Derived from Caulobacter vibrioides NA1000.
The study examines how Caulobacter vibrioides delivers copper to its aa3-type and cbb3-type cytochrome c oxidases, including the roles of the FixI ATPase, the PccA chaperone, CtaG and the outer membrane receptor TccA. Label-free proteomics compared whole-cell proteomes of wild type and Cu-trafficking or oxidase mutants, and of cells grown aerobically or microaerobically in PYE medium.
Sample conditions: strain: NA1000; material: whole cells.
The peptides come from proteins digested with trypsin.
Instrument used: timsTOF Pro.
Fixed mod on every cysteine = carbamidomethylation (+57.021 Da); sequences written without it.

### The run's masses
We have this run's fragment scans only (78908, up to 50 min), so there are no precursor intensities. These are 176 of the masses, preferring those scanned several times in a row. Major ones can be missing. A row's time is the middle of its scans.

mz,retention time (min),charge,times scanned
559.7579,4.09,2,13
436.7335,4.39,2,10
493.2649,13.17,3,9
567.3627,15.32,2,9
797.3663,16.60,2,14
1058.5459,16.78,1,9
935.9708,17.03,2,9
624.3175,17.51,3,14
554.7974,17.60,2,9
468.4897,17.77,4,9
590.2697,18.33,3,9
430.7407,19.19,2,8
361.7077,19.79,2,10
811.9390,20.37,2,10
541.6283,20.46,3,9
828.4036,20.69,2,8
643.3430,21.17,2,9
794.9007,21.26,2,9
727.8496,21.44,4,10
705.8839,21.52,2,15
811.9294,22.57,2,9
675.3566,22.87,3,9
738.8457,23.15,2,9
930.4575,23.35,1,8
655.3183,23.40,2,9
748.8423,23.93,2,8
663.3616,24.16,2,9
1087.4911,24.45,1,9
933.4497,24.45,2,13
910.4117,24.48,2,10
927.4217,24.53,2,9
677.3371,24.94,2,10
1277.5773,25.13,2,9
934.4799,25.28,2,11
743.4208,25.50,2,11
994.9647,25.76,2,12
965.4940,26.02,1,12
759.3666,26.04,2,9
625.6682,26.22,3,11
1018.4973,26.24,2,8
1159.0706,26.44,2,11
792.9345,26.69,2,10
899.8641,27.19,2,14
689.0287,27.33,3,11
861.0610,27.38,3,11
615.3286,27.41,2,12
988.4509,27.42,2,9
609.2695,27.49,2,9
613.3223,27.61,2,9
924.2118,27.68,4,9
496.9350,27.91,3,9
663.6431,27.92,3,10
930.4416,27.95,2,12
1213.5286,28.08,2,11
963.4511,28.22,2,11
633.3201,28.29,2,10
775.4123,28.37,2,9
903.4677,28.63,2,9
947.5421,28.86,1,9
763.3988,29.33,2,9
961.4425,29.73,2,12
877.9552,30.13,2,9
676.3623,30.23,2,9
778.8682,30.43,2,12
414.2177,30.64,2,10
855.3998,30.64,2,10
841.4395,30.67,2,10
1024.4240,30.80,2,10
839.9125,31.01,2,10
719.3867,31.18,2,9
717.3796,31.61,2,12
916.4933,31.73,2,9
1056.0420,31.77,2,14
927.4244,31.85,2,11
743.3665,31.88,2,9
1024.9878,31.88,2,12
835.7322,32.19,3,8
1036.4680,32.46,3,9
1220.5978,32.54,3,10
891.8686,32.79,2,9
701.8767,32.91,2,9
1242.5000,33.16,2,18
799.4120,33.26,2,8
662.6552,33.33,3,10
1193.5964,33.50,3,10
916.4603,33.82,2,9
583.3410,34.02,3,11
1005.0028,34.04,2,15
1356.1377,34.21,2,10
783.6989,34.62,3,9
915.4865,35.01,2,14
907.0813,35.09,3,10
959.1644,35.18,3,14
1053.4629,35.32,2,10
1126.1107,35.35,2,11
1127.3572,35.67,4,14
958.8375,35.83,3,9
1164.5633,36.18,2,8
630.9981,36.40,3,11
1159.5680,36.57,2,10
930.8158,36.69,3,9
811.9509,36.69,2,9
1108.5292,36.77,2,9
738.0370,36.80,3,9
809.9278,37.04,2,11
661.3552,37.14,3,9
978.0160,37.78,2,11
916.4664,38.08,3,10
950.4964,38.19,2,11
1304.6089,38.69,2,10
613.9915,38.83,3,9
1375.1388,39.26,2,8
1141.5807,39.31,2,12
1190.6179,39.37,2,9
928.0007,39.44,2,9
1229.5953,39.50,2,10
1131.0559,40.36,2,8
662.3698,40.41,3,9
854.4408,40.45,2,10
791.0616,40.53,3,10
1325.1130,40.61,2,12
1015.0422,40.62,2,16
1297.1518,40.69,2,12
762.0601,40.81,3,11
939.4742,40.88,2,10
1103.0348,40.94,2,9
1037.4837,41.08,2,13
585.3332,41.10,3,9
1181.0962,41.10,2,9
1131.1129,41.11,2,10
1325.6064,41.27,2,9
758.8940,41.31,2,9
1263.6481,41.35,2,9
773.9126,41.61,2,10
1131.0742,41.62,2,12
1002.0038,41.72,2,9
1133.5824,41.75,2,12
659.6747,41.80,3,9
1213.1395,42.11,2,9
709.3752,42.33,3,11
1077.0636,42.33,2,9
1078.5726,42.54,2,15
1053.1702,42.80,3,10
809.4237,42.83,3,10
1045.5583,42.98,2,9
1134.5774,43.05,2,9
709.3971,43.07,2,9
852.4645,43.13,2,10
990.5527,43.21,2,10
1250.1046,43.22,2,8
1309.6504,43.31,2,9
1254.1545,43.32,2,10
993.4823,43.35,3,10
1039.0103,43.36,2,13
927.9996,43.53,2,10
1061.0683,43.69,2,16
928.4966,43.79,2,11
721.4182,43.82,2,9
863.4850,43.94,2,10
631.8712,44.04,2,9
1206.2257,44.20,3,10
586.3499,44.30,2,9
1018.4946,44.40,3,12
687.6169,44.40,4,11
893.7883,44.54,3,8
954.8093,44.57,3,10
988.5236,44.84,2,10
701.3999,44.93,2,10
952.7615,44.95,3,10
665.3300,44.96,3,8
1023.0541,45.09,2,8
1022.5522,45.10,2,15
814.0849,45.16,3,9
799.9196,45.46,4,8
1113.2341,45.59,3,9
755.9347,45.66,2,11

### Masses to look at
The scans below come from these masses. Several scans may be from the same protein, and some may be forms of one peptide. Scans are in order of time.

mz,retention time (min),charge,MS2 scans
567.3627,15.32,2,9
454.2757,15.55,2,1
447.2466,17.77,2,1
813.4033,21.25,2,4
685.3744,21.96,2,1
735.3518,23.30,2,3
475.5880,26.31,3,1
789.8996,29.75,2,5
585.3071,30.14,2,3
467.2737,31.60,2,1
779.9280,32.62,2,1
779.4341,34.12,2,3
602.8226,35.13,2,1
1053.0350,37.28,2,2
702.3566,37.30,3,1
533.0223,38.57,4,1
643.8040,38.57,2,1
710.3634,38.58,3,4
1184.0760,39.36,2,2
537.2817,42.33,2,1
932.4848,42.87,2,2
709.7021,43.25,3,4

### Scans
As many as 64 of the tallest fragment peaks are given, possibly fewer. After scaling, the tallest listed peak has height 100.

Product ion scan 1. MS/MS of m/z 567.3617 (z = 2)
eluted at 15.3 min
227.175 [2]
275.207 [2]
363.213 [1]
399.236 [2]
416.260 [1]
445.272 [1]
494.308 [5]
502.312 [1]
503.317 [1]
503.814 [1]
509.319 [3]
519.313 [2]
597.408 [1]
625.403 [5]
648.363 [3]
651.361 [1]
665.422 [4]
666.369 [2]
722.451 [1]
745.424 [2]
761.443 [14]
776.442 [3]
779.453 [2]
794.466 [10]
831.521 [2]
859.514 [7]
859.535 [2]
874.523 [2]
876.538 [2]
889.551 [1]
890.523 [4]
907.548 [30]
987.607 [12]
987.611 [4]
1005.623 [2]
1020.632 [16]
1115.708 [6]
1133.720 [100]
Explained peaks:
227.18	b2
275.21	y2
363.21	internal-PHK
399.24	internal-IER
445.27	y7-H2O^2
494.31	b8^2
502.31	y8-NH3^2
509.32	y4
519.31	internal-RPHK
597.41	a5
625.40	b5
665.42	y5
722.45	b6
794.47	y6
831.52	a7
859.51	b7
890.52	y7-NH3
907.55	y7
987.61	b8
1020.63	y8
1133.72	precursor
Best match: IIIERPHKK, probability 99%
Protein: Small ribosomal subunit protein uS3 (rpsC, B8H4E0)

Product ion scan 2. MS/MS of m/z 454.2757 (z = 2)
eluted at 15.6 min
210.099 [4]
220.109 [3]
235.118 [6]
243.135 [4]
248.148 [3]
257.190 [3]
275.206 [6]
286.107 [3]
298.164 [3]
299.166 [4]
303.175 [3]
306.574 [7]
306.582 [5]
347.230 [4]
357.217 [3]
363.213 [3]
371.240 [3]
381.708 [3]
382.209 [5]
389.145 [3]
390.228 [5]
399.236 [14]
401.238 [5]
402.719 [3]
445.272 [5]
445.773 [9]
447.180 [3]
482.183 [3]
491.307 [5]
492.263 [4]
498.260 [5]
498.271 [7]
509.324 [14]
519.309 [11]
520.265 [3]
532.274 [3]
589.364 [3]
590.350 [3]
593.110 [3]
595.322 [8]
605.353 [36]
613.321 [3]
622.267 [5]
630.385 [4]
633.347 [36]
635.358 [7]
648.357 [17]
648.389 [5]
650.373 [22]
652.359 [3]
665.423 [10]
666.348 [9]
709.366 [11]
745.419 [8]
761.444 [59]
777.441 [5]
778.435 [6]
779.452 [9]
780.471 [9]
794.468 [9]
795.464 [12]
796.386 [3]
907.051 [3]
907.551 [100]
Relative to scan 1, the neutral mass is about 226.17 Da lighter. Recurring here: scan 1's y2, y4, y5 and y6. Moved by the same mass: scan 1's b5 to 399.24 (b3 here), b7 to 633.35 (b5 here), b8 to 761.44 (b6 here).
Explained peaks:
243.14	b2
275.21	y2
363.21	internal-PHK
371.24	a3
382.21	b3-NH3
399.24	b3
445.27	precursor-H2O^2
491.31	y4-H2O
509.32	y4
520.27	internal-ERPH
605.35	a5
633.35	b5
648.39	y5-NH3
665.42	y5
761.44	b6
777.44	y6-NH3
794.47	y6
907.55	precursor
Best match: IERPHKK, probability 98%
Protein: Small ribosomal subunit protein uS3 (rpsC, B8H4E0)

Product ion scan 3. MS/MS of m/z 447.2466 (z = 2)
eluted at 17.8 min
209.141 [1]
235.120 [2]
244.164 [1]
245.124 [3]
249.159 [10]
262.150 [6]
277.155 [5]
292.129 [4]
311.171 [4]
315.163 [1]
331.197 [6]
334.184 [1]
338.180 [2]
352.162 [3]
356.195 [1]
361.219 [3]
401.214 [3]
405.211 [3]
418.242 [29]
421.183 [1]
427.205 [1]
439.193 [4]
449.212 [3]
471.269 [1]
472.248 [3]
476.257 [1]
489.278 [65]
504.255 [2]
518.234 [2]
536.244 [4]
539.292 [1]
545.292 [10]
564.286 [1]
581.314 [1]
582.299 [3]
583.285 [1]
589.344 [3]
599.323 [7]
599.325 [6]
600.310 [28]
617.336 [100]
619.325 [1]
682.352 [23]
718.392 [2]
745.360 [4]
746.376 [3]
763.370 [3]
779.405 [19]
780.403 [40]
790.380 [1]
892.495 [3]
Explained peaks:
245.12	y2-NH3
249.16	a2
262.15	y2
277.16	b2
292.13	internal-YQ
356.20	internal-QAGV
361.22	y3
401.21	y4-NH3
405.21	b3
418.24	y4
471.27	y5-H2O
472.25	y5-NH3
476.26	b4
489.28	y5
599.33	y6-H2O
600.31	y6-NH3
617.34	y6
763.37	y7-NH3
780.40	y7
Best match: LYQAGVSR, probability 99%
Protein: Small ribosomal subunit protein uS3 (rpsC, B8H4E0)
Likely interfering peptide: IPHVDSPK, 2+, precursor 446.75. Ions: y2 244.16, y3 331.20, y5 545.29, y6 682.35, y7 779.41

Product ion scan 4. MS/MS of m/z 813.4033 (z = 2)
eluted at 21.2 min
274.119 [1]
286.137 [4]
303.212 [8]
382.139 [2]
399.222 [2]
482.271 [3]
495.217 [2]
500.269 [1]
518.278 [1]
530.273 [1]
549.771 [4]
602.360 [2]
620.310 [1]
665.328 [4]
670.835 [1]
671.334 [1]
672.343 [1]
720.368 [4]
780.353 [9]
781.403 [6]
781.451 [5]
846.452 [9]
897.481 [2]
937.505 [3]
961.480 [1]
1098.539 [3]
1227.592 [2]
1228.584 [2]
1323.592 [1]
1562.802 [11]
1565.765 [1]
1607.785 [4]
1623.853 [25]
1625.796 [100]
Explained peaks:
286.14	b3
303.21	y2
382.14	internal-EHD
399.22	b4
495.22	internal-LEHD
549.77	y9^2
602.36	y5
665.33	b6
670.84	y11^2
671.33	y11^2 M+1
672.34	internal-PM[Oxidation]ALDK
720.37	y12^2
780.35	b7
781.40	precursor-CH4SO^2
846.45	y7
897.48	y8-CH4SO
961.48	y8
1098.54	y9
1227.59	y10
1228.58	y10 M+1
1323.59	b12
1625.80	precursor
Best match: GEVLEHDPM[Oxidation]ALDKR, probability 99%
Protein: Small ribosomal subunit protein uS3 (rpsC, B8H4E0)

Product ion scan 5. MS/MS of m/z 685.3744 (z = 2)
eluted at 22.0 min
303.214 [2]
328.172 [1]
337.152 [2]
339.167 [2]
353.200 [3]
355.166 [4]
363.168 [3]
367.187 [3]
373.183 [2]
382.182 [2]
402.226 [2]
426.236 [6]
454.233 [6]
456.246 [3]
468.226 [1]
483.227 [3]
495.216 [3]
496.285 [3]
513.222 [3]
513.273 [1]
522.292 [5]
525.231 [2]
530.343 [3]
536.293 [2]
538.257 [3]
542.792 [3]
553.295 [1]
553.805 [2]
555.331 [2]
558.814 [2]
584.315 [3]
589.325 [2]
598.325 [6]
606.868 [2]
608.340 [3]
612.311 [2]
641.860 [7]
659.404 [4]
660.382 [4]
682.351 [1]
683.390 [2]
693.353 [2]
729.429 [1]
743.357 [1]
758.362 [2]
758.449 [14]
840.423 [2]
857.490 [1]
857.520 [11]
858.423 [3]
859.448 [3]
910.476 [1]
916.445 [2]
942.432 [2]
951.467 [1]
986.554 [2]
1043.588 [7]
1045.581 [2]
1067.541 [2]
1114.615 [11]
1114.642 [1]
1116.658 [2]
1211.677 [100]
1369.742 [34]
Explained peaks:
303.21	y2
454.23	internal-PAGEV
456.25	internal-VVEQ
495.22	b6-H2O
513.22	b6
522.29	y9^2
530.34	y4
553.30	internal-PAGEVV
612.31	b7
641.86	y12^2
693.35	b8-H2O
758.45	y6
840.42	b9
857.52	y7
986.55	y8
1043.59	y9
1067.54	b11
1114.62	y10
1211.68	y11
1369.74	precursor
Best match: SAPAGEVVEQVRK, probability 99%
Protein: tRNA 2-methylthioadenosine synthase-like protein (CCNA_03798, A0A0H3CEE4)

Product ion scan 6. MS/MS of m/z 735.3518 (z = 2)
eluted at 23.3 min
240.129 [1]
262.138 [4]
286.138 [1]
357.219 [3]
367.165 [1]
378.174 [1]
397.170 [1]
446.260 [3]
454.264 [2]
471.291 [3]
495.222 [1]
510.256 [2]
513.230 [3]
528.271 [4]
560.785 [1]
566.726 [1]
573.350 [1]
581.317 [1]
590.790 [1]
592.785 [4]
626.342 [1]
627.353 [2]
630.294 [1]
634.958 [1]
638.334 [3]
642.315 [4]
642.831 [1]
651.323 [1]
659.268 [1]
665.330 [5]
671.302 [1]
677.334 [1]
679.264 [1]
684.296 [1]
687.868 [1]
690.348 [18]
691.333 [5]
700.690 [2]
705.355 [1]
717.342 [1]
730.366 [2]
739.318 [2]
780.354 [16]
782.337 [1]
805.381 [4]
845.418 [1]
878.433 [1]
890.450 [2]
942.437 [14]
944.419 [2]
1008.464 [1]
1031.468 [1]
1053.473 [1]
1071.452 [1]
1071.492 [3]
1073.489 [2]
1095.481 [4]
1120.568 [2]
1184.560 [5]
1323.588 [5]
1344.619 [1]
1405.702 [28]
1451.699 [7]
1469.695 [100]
Compared with scan 4, this peptide measures about 156.10 Da lighter. Shared peaks include that scan's b3, b6, b7 and b12. Shifted by that mass: scan 4's y5 to 446.26 (y4 here), y7 to 690.35 (y6 here), y8 to 805.38 (y7 here), y9 to 942.44 (y8 here), y10 to 1071.49 (y9 here).
Explained peaks:
262.14	y2
286.14	b3
357.22	y3-H2O
446.26	y4
495.22	internal-LEHD
510.26	b5-H2O
528.27	b5
560.79	y10-CH4SO^2
592.79	y10^2
642.32	y11^2
665.33	b6
690.35	y6
780.35	b7
805.38	y7
878.43	y8-CH4SO
942.44	y8
1053.47	y9-H2O
1071.49	y9
1095.48	b10
1120.57	y10-CH4SO
1184.56	y10
1323.59	b12
1469.70	precursor
Best match: GEVLEHDPM[Oxidation]ALDK, probability 99%
Protein: Small ribosomal subunit protein uS3 (rpsC, B8H4E0)

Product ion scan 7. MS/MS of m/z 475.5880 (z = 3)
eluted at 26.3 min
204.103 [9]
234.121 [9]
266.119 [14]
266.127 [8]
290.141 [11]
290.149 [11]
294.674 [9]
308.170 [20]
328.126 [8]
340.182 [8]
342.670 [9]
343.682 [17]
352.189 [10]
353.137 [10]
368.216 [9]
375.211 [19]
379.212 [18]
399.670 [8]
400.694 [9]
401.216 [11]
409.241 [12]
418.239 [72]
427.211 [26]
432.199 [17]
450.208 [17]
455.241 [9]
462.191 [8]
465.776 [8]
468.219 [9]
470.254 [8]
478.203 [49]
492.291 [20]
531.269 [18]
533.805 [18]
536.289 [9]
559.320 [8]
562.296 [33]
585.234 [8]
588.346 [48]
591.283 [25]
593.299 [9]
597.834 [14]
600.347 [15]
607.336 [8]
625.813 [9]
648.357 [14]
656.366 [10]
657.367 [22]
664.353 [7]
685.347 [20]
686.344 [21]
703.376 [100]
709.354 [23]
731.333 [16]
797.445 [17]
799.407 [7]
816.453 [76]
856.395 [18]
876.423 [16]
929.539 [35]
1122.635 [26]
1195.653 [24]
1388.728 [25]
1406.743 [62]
Explained peaks:
266.13	internal-AGH
290.15	y2
294.67	y5^2
308.17	internal-GHL
343.68	y6-NH3^2
352.19	y6^2
375.21	y10^3
401.22	y3-NH3
418.24	y3
478.20	b5-H2O
533.81	y9^2
588.35	y5
591.28	b6-H2O
597.83	y11^2
625.81	b12^2
648.36	y12^2
686.34	y6-NH3
703.38	y6
816.45	y7
876.42	b9-H2O
929.54	y8
Best match: ETAGHLIDGLKDR, probability 99%
Protein: tRNA 2-methylthioadenosine synthase-like protein (CCNA_03798, A0A0H3CEE4)

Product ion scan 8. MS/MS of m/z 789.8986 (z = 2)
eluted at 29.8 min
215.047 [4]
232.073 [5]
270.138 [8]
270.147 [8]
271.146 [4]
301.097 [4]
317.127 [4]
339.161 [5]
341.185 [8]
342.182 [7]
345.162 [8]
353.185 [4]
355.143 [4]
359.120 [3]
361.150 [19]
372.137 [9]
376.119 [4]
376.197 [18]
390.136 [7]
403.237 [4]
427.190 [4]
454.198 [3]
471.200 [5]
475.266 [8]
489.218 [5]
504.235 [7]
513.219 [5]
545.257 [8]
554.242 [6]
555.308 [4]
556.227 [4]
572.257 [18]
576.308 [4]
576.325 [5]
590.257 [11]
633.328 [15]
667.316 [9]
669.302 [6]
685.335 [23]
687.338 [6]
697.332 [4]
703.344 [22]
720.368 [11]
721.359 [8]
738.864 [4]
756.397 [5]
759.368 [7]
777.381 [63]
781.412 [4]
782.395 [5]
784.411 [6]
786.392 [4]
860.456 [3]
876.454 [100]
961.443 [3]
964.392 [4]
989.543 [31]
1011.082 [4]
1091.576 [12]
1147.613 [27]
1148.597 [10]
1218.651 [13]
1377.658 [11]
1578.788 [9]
Explained peaks:
345.16	internal-LCA
361.15	b3
376.20	y3
471.20	b5-H2O
475.27	y4
489.22	b5
572.26	b6-H2O
576.31	y5
590.26	b6
633.33	y6
685.34	b7-H2O
703.34	b7
720.37	y7
759.37	y8-H2O
777.38	y8
784.41	b8-H2O
876.45	y9
989.54	y10
1147.61	y12
1218.65	y13
1578.79	precursor
Best match: SLCAGTIVGSGTVSNR, probability 99%
Protein: Fumarylacetoacetase superfamily protein (CCNA_02614, A0A0H3CB03)

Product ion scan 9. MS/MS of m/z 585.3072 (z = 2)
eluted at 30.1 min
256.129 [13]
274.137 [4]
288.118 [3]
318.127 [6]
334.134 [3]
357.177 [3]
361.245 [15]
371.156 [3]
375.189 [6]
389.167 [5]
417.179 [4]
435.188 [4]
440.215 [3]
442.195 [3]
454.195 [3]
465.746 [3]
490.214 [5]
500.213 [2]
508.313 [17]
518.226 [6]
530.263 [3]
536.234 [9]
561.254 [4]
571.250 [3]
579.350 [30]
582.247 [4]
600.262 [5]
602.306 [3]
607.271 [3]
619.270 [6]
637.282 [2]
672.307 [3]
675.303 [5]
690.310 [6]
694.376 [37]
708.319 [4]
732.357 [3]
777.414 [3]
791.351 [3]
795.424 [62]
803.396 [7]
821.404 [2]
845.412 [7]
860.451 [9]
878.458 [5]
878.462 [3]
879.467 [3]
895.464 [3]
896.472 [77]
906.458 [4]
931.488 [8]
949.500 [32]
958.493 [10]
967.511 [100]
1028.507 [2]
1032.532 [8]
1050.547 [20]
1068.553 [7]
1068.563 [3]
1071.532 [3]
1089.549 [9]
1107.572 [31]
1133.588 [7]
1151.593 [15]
Explained peaks:
256.13	b3-H2O
274.14	b3
288.12	internal-TDA
318.13	internal-TTD
357.18	b4-H2O
361.25	y3
375.19	b4
389.17	internal-ATTD
435.19	internal-TDAF
508.31	y4
579.35	y5
694.38	y6
777.41	y7-H2O
791.35	b8-H2O
795.42	y7
878.46	y8-H2O
879.47	y8-H2O M+1
896.47	y8
949.50	y9-H2O
967.51	y9
1050.55	y10-H2O
1068.55	y10
Best match: TTATTDAFTLK, probability 99%
Protein: C4-dicarboxylate transport protein (CCNA_00264, A0A0H3C369)

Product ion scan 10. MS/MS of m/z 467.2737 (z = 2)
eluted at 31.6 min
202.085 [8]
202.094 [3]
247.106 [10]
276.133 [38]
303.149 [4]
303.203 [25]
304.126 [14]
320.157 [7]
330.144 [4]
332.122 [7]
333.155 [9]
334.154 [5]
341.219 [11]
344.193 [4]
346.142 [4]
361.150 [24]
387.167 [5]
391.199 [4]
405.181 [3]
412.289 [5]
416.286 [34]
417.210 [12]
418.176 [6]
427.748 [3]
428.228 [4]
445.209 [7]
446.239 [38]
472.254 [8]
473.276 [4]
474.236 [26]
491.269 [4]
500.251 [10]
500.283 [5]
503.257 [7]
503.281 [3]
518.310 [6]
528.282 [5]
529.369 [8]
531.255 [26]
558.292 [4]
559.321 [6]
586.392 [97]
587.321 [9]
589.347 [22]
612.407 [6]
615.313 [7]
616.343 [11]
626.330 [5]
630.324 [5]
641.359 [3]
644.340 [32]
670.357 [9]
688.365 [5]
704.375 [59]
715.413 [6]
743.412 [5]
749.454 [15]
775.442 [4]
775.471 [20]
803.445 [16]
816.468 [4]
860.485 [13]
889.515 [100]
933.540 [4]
Explained peaks:
303.20	y3
304.13	internal-T[Dehydrated]YG
320.16	a3
330.14	b3-H2O
341.22	internal-GIIG
387.17	b4-H2O
405.18	b4
416.29	y4
417.21	internal-T[Dehydrated]YGI
500.25	b5-H2O
529.37	y5
586.39	y6
670.36	b7-H2O
688.37	b7
749.45	y7
933.54	precursor
Best match: TT[Dehydrated]YGIIGVK, probability 45%; or T[Dehydrated]TYGIIGVK, probability 45%
Too few site-determining ions to place the modification firmly.
Protein: Small ribosomal subunit protein uS3 (rpsC, B8H4E0)

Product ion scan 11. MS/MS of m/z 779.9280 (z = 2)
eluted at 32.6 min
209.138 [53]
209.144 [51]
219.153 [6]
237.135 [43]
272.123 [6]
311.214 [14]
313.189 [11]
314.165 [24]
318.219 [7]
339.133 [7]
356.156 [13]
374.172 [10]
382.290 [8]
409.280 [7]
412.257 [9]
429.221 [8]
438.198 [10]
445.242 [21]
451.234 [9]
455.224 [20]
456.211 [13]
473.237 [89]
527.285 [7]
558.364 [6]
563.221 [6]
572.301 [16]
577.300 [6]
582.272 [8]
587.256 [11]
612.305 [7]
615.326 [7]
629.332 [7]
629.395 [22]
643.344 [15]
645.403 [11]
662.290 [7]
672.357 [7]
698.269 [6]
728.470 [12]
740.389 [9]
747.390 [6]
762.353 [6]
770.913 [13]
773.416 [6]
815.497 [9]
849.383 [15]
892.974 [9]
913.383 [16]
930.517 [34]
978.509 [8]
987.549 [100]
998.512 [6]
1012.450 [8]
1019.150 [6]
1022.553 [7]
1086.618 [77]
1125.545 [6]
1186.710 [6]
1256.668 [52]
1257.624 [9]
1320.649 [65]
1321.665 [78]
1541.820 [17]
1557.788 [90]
Explained peaks:
272.12	internal-VGN[Deamidated]
313.19	internal-NVV
356.16	b4-H2O
374.17	b4
445.24	a5
455.22	b5-H2O
456.21	b5-NH3
473.24	b5
558.36	y6
572.30	b6
612.31	b7-NH3
629.33	b7
629.40	y7
728.47	y8
770.91	precursor-H2O^2
815.50	y9
930.52	y10
987.55	y11
1086.62	y12
1125.55	b13-H2O
Best match: SATNVVGN[Deamidated]SVAAAVVAK, probability 99%
Protein: C4-dicarboxylate transport protein (CCNA_00264, A0A0H3C369)

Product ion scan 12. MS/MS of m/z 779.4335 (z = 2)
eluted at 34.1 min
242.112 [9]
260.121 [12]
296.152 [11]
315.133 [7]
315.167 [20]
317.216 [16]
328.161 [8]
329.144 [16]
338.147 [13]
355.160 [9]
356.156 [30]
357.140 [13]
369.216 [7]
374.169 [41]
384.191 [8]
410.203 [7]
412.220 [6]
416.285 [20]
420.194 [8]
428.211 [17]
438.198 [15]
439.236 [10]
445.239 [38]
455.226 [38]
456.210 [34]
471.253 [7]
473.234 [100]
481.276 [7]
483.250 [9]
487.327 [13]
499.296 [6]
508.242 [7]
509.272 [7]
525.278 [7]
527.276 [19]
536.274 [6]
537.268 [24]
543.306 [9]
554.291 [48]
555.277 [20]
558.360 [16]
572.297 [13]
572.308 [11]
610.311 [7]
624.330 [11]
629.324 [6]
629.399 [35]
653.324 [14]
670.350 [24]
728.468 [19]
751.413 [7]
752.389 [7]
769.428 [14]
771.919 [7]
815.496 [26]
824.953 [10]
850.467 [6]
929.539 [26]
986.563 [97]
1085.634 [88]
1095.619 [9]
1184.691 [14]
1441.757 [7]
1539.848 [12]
Against scan 11, the neutral mass is about 0.99 Da lighter. Recurring here: that scan's b4, b5, b6, b7, y6, y7, y8 and y9. Moved by the same mass: that scan's y10 to 929.54, y11 to 986.56, y12 to 1085.63.
Explained peaks:
242.11	b3-H2O
260.12	b3
315.17	internal-TNV
317.22	y3
356.16	b4-H2O
357.14	b4-NH3
374.17	b4
416.29	y4
445.24	a5
455.23	b5-H2O
456.21	b5-NH3
473.23	b5
487.33	y5
554.29	b6-H2O
555.28	b6-NH3
558.36	y6
572.31	b6
629.32	b7
629.40	y7
728.47	y8
815.50	y9
929.54	y10
986.56	y11
1085.63	y12
1184.69	y13
Best match: SATNVVGNSVAAAVVAK, probability 99%
Protein: C4-dicarboxylate transport protein (CCNA_00264, A0A0H3C369)

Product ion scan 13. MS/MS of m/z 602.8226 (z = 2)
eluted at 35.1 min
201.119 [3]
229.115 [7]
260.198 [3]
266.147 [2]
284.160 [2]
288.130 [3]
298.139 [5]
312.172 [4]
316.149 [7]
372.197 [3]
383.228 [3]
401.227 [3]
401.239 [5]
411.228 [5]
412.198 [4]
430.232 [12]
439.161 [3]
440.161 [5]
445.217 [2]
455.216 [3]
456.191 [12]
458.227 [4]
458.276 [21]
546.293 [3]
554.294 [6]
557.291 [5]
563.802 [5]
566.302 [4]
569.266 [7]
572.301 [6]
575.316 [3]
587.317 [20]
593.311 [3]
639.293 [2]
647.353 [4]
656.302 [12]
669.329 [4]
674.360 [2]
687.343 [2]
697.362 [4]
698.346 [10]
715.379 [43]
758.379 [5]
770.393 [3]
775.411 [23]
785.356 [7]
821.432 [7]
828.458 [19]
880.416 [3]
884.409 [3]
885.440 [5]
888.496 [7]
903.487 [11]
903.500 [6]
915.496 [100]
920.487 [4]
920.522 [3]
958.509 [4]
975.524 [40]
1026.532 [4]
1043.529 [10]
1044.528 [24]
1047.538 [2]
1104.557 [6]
Explained peaks: none made
Best match: no peptide assigned

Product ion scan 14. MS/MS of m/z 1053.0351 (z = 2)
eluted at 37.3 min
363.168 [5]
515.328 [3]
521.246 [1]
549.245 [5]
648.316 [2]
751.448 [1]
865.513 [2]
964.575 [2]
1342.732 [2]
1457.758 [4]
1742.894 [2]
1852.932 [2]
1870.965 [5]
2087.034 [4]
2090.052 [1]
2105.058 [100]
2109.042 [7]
Explained peaks:
363.17	b3
515.33	y4
549.25	b4
648.32	b5
751.45	y6
865.51	y7
964.58	y8
1342.73	y12
1457.76	y13
1742.89	y15
1852.93	y16-H2O
1870.97	y16
2105.06	precursor
Best match: AYQWVDGSAYVNHVQLVR, probability 99%
Protein: Fumarylacetoacetase superfamily protein (CCNA_02614, A0A0H3CB03)

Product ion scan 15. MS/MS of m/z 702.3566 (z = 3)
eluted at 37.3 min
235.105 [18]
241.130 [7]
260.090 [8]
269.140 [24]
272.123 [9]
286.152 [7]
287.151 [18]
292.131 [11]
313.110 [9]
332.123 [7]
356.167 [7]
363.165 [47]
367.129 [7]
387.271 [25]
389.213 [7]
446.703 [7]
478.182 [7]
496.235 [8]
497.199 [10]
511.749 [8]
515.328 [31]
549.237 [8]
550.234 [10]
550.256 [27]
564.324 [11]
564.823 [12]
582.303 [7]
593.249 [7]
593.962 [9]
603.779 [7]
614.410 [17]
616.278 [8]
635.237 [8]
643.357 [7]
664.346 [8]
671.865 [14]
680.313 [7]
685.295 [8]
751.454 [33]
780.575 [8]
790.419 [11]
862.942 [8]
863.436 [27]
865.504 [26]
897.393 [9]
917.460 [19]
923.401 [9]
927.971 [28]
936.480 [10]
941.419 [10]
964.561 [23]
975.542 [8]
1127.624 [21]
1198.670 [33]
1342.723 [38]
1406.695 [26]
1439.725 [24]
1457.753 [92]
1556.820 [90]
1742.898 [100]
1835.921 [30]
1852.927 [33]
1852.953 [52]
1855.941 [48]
Same neutral mass as scan 14, at another charge and at about the same time. Recurring here: that scan's b4, y4, y6, y7, y8, y12, y13 and y15.
Explained peaks:
235.11	b2
272.12	internal-VDG
292.13	internal-YQ
363.17	b3
387.27	y3
515.33	y4
549.24	b4
564.32	y9^2
564.82	y9^2 M+1
614.41	y5
643.36	y11^2
671.87	y12^2
751.45	y6
862.94	y15-H2O^2
863.44	y15-NH3^2
865.50	y7
964.56	y8
1127.62	y9
1198.67	y10
1342.72	y12
1439.73	y13-H2O
1457.75	y13
1556.82	y14
1742.90	y15
1852.95	y16-H2O
Best match: AYQWVDGSAYVNHVQLVR, probability 99%
Protein: Fumarylacetoacetase superfamily protein (CCNA_02614, A0A0H3CB03)

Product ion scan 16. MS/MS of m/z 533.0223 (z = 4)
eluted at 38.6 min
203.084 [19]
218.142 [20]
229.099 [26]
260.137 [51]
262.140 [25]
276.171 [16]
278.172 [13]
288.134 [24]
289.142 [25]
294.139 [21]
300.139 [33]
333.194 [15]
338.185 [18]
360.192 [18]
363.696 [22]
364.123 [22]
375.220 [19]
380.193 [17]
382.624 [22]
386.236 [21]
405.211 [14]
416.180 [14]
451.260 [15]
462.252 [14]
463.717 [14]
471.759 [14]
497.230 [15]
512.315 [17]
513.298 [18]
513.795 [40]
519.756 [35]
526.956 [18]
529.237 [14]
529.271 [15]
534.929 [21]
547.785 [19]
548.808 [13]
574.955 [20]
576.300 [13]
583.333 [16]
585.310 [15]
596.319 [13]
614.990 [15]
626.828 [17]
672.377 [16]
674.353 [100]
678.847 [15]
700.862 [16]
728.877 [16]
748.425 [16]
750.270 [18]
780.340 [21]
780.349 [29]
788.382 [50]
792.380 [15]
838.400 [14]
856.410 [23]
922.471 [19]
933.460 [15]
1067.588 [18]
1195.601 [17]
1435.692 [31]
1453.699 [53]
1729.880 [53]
Explained peaks:
260.14	a2
262.14	y2
288.13	b2
300.14	internal-PMA
333.19	internal-FKG
375.22	y3
380.19	internal-LEH
463.72	y8^2
674.35	y6
856.41	y15-NH3^2
1435.69	y13-H2O
1453.70	y13
Best match: TWIFKGEVLEHDPMALDK, probability 90%
Protein: Small ribosomal subunit protein uS3 (rpsC, B8H4E0)

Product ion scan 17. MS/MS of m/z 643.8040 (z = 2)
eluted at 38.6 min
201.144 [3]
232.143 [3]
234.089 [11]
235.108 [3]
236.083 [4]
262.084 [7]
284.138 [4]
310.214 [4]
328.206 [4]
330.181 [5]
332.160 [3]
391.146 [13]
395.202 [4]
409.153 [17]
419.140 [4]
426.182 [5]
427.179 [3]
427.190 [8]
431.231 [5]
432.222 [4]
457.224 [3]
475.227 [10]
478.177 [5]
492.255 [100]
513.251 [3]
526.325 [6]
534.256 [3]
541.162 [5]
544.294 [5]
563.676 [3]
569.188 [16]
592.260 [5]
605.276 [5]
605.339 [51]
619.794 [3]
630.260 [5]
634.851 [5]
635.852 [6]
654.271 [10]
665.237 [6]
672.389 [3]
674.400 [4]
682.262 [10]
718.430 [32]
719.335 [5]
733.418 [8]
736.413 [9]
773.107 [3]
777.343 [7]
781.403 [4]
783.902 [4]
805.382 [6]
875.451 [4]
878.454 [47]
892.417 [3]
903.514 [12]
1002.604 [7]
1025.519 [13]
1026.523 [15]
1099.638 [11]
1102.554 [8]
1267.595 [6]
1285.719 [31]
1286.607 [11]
Explained peaks:
232.14	y2
234.09	a2
262.08	b2
391.15	b3-H2O
395.20	y3
409.15	b3
431.23	internal-IPYG
475.23	y4-NH3
492.26	y4
569.19	b4
605.34	y5
654.27	a5
682.26	b5
718.43	y6
777.34	b6-H2O
878.45	y7
892.42	b7
1025.52	y8
1026.52	y8 M+1
1286.61	precursor
Best match: CTFCIIPYGR, probability 99%
Protein: tRNA 2-methylthioadenosine synthase-like protein (CCNA_03798, A0A0H3CEE4)

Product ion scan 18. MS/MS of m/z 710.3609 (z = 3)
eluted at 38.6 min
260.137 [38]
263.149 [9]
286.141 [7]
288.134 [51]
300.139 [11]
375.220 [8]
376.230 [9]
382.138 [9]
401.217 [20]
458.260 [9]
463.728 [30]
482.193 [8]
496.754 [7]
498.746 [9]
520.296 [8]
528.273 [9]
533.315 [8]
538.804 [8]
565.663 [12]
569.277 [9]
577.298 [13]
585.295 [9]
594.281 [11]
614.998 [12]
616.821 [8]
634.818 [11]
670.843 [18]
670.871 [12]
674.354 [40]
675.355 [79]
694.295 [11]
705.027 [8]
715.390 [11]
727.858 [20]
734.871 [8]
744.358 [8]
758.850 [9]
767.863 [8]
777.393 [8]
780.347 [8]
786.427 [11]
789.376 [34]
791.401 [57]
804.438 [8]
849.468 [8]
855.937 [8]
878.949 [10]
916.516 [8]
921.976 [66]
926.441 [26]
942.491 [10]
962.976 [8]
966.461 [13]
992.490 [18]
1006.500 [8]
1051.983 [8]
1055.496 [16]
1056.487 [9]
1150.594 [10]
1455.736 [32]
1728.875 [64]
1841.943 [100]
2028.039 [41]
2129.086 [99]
Same neutral mass as scan 16, at another charge and at about the same time. The peaks in common include scan 16's b2, y3, y6 and y8^2.
Explained peaks:
260.14	a2
286.14	internal-GEV
288.13	b2
300.14	internal-PMA
375.22	y3
382.14	internal-EHD
401.22	b3
463.73	y8^2
577.30	y5
670.84	b11^2
674.35	y6
715.39	b6-H2O
789.38	y7
791.40	y14^2
855.94	y15-H2O^2
926.44	y8
1055.50	y9
1455.74	b12
1728.88	y15
1841.94	y16
2028.04	y17
2129.09	precursor
Best match: TWIFKGEVLEHDPMALDK, probability 99%
Protein: Small ribosomal subunit protein uS3 (rpsC, B8H4E0)

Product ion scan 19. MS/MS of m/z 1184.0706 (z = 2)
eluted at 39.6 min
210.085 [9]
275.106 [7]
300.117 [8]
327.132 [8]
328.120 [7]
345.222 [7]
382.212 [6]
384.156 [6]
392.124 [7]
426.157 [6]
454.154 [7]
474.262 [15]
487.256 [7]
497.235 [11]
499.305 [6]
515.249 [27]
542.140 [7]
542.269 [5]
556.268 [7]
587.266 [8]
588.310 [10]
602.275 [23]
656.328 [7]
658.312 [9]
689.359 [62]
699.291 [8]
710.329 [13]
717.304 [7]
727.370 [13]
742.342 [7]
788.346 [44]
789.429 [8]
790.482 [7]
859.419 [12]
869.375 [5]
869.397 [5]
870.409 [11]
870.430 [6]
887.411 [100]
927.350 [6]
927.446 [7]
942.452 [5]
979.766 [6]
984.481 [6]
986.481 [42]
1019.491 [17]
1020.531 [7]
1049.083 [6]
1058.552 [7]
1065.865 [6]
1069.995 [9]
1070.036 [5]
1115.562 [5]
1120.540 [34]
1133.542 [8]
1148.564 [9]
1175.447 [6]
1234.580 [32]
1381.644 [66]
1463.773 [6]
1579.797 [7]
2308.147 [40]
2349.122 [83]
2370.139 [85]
Explained peaks:
327.13	b4-H2O
345.22	y3
384.16	b5-H2O
474.26	y4
497.24	b6-H2O
515.25	b6
588.31	y5
602.28	b7
689.36	y6
699.29	b8-H2O
717.30	b8
788.35	b9
859.42	a10
869.40	b10-H2O
887.41	b10
986.48	b11
1019.49	y9
1120.54	y10
1133.54	b12
1148.56	y22^2
1234.58	y11
1381.64	y12
1579.80	y14
Best match: ASADGLSDAVVFNTCAVTNEAVR, probability 99%
Protein: tRNA 2-methylthioadenosine synthase-like protein (CCNA_03798, A0A0H3CEE4)

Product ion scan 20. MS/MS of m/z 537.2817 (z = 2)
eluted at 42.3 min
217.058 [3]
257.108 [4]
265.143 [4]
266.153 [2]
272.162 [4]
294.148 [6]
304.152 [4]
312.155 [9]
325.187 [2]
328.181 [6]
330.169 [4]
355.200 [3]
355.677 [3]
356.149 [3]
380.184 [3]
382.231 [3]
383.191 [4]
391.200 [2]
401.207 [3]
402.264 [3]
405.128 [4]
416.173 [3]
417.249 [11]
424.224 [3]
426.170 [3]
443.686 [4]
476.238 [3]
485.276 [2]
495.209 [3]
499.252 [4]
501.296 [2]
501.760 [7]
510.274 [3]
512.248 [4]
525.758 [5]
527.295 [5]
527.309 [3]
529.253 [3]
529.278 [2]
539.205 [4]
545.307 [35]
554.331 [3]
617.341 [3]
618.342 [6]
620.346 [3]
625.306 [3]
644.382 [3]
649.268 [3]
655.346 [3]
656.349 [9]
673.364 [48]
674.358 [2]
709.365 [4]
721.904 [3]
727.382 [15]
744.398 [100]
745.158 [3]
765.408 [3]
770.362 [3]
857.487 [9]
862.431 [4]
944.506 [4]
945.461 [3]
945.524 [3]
Explained peaks:
272.16	internal-SIA
312.16	b3-H2O
328.18	y5-H2O^2
330.17	b3
383.19	b4-H2O
401.21	b4
417.25	y3
499.25	internal-QQLE
527.30	y4-H2O
529.25	b5
545.31	y4
655.35	y5-H2O
656.35	y5-NH3
673.36	y5
727.38	y6-NH3
744.40	y6
857.49	y7
944.51	y8
Best match: ESIAQQLER, probability 99%
Protein: Small ribosomal subunit protein uS3 (rpsC, B8H4E0)

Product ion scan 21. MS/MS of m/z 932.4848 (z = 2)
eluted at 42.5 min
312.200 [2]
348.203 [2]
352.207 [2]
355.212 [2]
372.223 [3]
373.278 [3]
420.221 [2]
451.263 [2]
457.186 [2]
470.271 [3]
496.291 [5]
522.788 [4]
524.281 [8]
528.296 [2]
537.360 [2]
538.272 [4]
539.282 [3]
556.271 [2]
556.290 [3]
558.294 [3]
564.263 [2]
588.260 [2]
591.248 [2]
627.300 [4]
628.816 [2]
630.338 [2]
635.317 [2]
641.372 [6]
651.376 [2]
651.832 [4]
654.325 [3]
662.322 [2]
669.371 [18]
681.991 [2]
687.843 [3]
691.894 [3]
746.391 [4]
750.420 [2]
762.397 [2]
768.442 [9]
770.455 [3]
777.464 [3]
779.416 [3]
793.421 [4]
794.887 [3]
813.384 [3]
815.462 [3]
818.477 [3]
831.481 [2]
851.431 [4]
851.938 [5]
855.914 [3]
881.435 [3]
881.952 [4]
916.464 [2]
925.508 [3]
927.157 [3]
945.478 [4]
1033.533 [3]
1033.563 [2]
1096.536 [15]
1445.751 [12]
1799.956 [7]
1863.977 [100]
Explained peaks:
372.22	y4-CH4SO
528.30	a5
556.29	b5
669.37	b6
768.44	b7
1096.54	y10
1445.75	y13
1863.98	precursor
Best match: GFITHLVPTSIFDAM[Oxidation]AK, probability 90%
Protein: C4-dicarboxylate transport protein (CCNA_00264, A0A0H3C369)

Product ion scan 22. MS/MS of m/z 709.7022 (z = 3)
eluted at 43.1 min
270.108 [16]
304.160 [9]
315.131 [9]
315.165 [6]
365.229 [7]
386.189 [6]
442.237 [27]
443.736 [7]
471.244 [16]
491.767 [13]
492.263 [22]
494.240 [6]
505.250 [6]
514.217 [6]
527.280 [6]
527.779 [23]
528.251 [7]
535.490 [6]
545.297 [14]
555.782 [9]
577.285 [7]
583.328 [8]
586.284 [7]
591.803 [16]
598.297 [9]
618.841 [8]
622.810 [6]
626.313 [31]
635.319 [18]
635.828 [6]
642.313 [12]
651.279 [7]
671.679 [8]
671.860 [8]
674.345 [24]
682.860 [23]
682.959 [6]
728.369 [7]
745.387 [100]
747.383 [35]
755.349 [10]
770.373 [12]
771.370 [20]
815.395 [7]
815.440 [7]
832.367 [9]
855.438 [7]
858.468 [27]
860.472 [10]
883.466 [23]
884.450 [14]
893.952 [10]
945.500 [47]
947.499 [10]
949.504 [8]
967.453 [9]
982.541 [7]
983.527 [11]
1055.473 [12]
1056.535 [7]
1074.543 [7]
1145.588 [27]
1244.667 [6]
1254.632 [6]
Explained peaks:
304.16	y2
315.13	internal-DAQ
442.24	b8^2
491.77	b9^2
514.22	internal-PETDA
527.28	b10^2
545.30	y4
591.80	b11^2
626.31	b12-H2O^2
635.32	b12^2
642.31	b6
674.35	y5
682.86	b13-H2O^2
728.37	y6-NH3
745.39	y6
770.37	b7
858.47	y7
883.47	b8
945.50	y8
1056.54	y9-H2O
1074.54	y9
1145.59	y10
1244.67	y11
Best match: KPETDAQLVAESIAQ[Deamidated]QLER, probability 90%; or KPETDAQLVAESIAQQ[Deamidated]LER, probability 10%
Too few site-determining ions to place the modification firmly.
Protein: Small ribosomal subunit protein uS3 (rpsC, B8H4E0)

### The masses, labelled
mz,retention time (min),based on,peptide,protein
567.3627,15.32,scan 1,IIIERPHKK,rpsC
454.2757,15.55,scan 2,IERPHKK,rpsC
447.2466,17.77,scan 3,LYQAGVSR,rpsC
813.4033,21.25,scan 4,GEVLEHDPM[Oxidation]ALDKR,rpsC
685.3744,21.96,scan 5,SAPAGEVVEQVRK,tRNA 2-methylthioadenosine synthase-like protein (A0A0H3CEE4)
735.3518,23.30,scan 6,GEVLEHDPM[Oxidation]ALDK,rpsC
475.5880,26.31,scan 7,ETAGHLIDGLKDR,tRNA 2-methylthioadenosine synthase-like protein (A0A0H3CEE4)
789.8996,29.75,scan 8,SLCAGTIVGSGTVSNR,Fumarylacetoacetase superfamily protein (A0A0H3CB03)
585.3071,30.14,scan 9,TTATTDAFTLK,C4-dicarboxylate transport protein (A0A0H3C369)
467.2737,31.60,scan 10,TT[Dehydrated]YGIIGVK (site uncertain),rpsC
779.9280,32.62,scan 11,SATNVVGN[Deamidated]SVAAAVVAK,C4-dicarboxylate transport protein (A0A0H3C369)
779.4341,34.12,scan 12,SATNVVGNSVAAAVVAK,C4-dicarboxylate transport protein (A0A0H3C369)
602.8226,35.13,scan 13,no label,-
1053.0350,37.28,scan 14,AYQWVDGSAYVNHVQLVR,Fumarylacetoacetase superfamily protein (A0A0H3CB03)
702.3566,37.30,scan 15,AYQWVDGSAYVNHVQLVR,Fumarylacetoacetase superfamily protein (A0A0H3CB03)
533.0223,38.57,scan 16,TWIFKGEVLEHDPMALDK,rpsC
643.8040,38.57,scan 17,CTFCIIPYGR,tRNA 2-methylthioadenosine synthase-like protein (A0A0H3CEE4)
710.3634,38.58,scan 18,TWIFKGEVLEHDPMALDK,rpsC
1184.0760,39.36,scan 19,ASADGLSDAVVFNTCAVTNEAVR,tRNA 2-methylthioadenosine synthase-like protein (A0A0H3CEE4)
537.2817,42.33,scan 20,ESIAQQLER,rpsC
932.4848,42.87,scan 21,GFITHLVPTSIFDAM[Oxidation]AK,C4-dicarboxylate transport protein (A0A0H3C369)
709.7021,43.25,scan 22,KPETDAQLVAESIAQ[Deamidated]QLER (site uncertain),rpsC

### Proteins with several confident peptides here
- Scans 1, 2, 3, 4, 6, 10, 16, 18, 20 and 22: 9 peptides of Small ribosomal subunit protein uS3 (rpsC, B8H4E0). These scans cover residues 47-63, 108-126 and 191-218 of its 250 residues.
- Scans 5, 7, 17 and 19: 4 peptides of tRNA 2-methylthioadenosine synthase-like protein (CCNA_03798, A0A0H3CEE4). These scans cover residues 54-76, 146-158, 173-182 and 187-199 of its 443 residues.
- Scans 8, 14 and 15: 2 peptides of Fumarylacetoacetase superfamily protein (CCNA_02614, A0A0H3CB03). These scans cover residues 77-94 and 252-267 of its 335 residues.
- Scans 9, 11, 12 and 21: 3 peptides of C4-dicarboxylate transport protein (CCNA_00264, A0A0H3C369). These scans cover residues 121-148 and 384-400 of its 417 residues.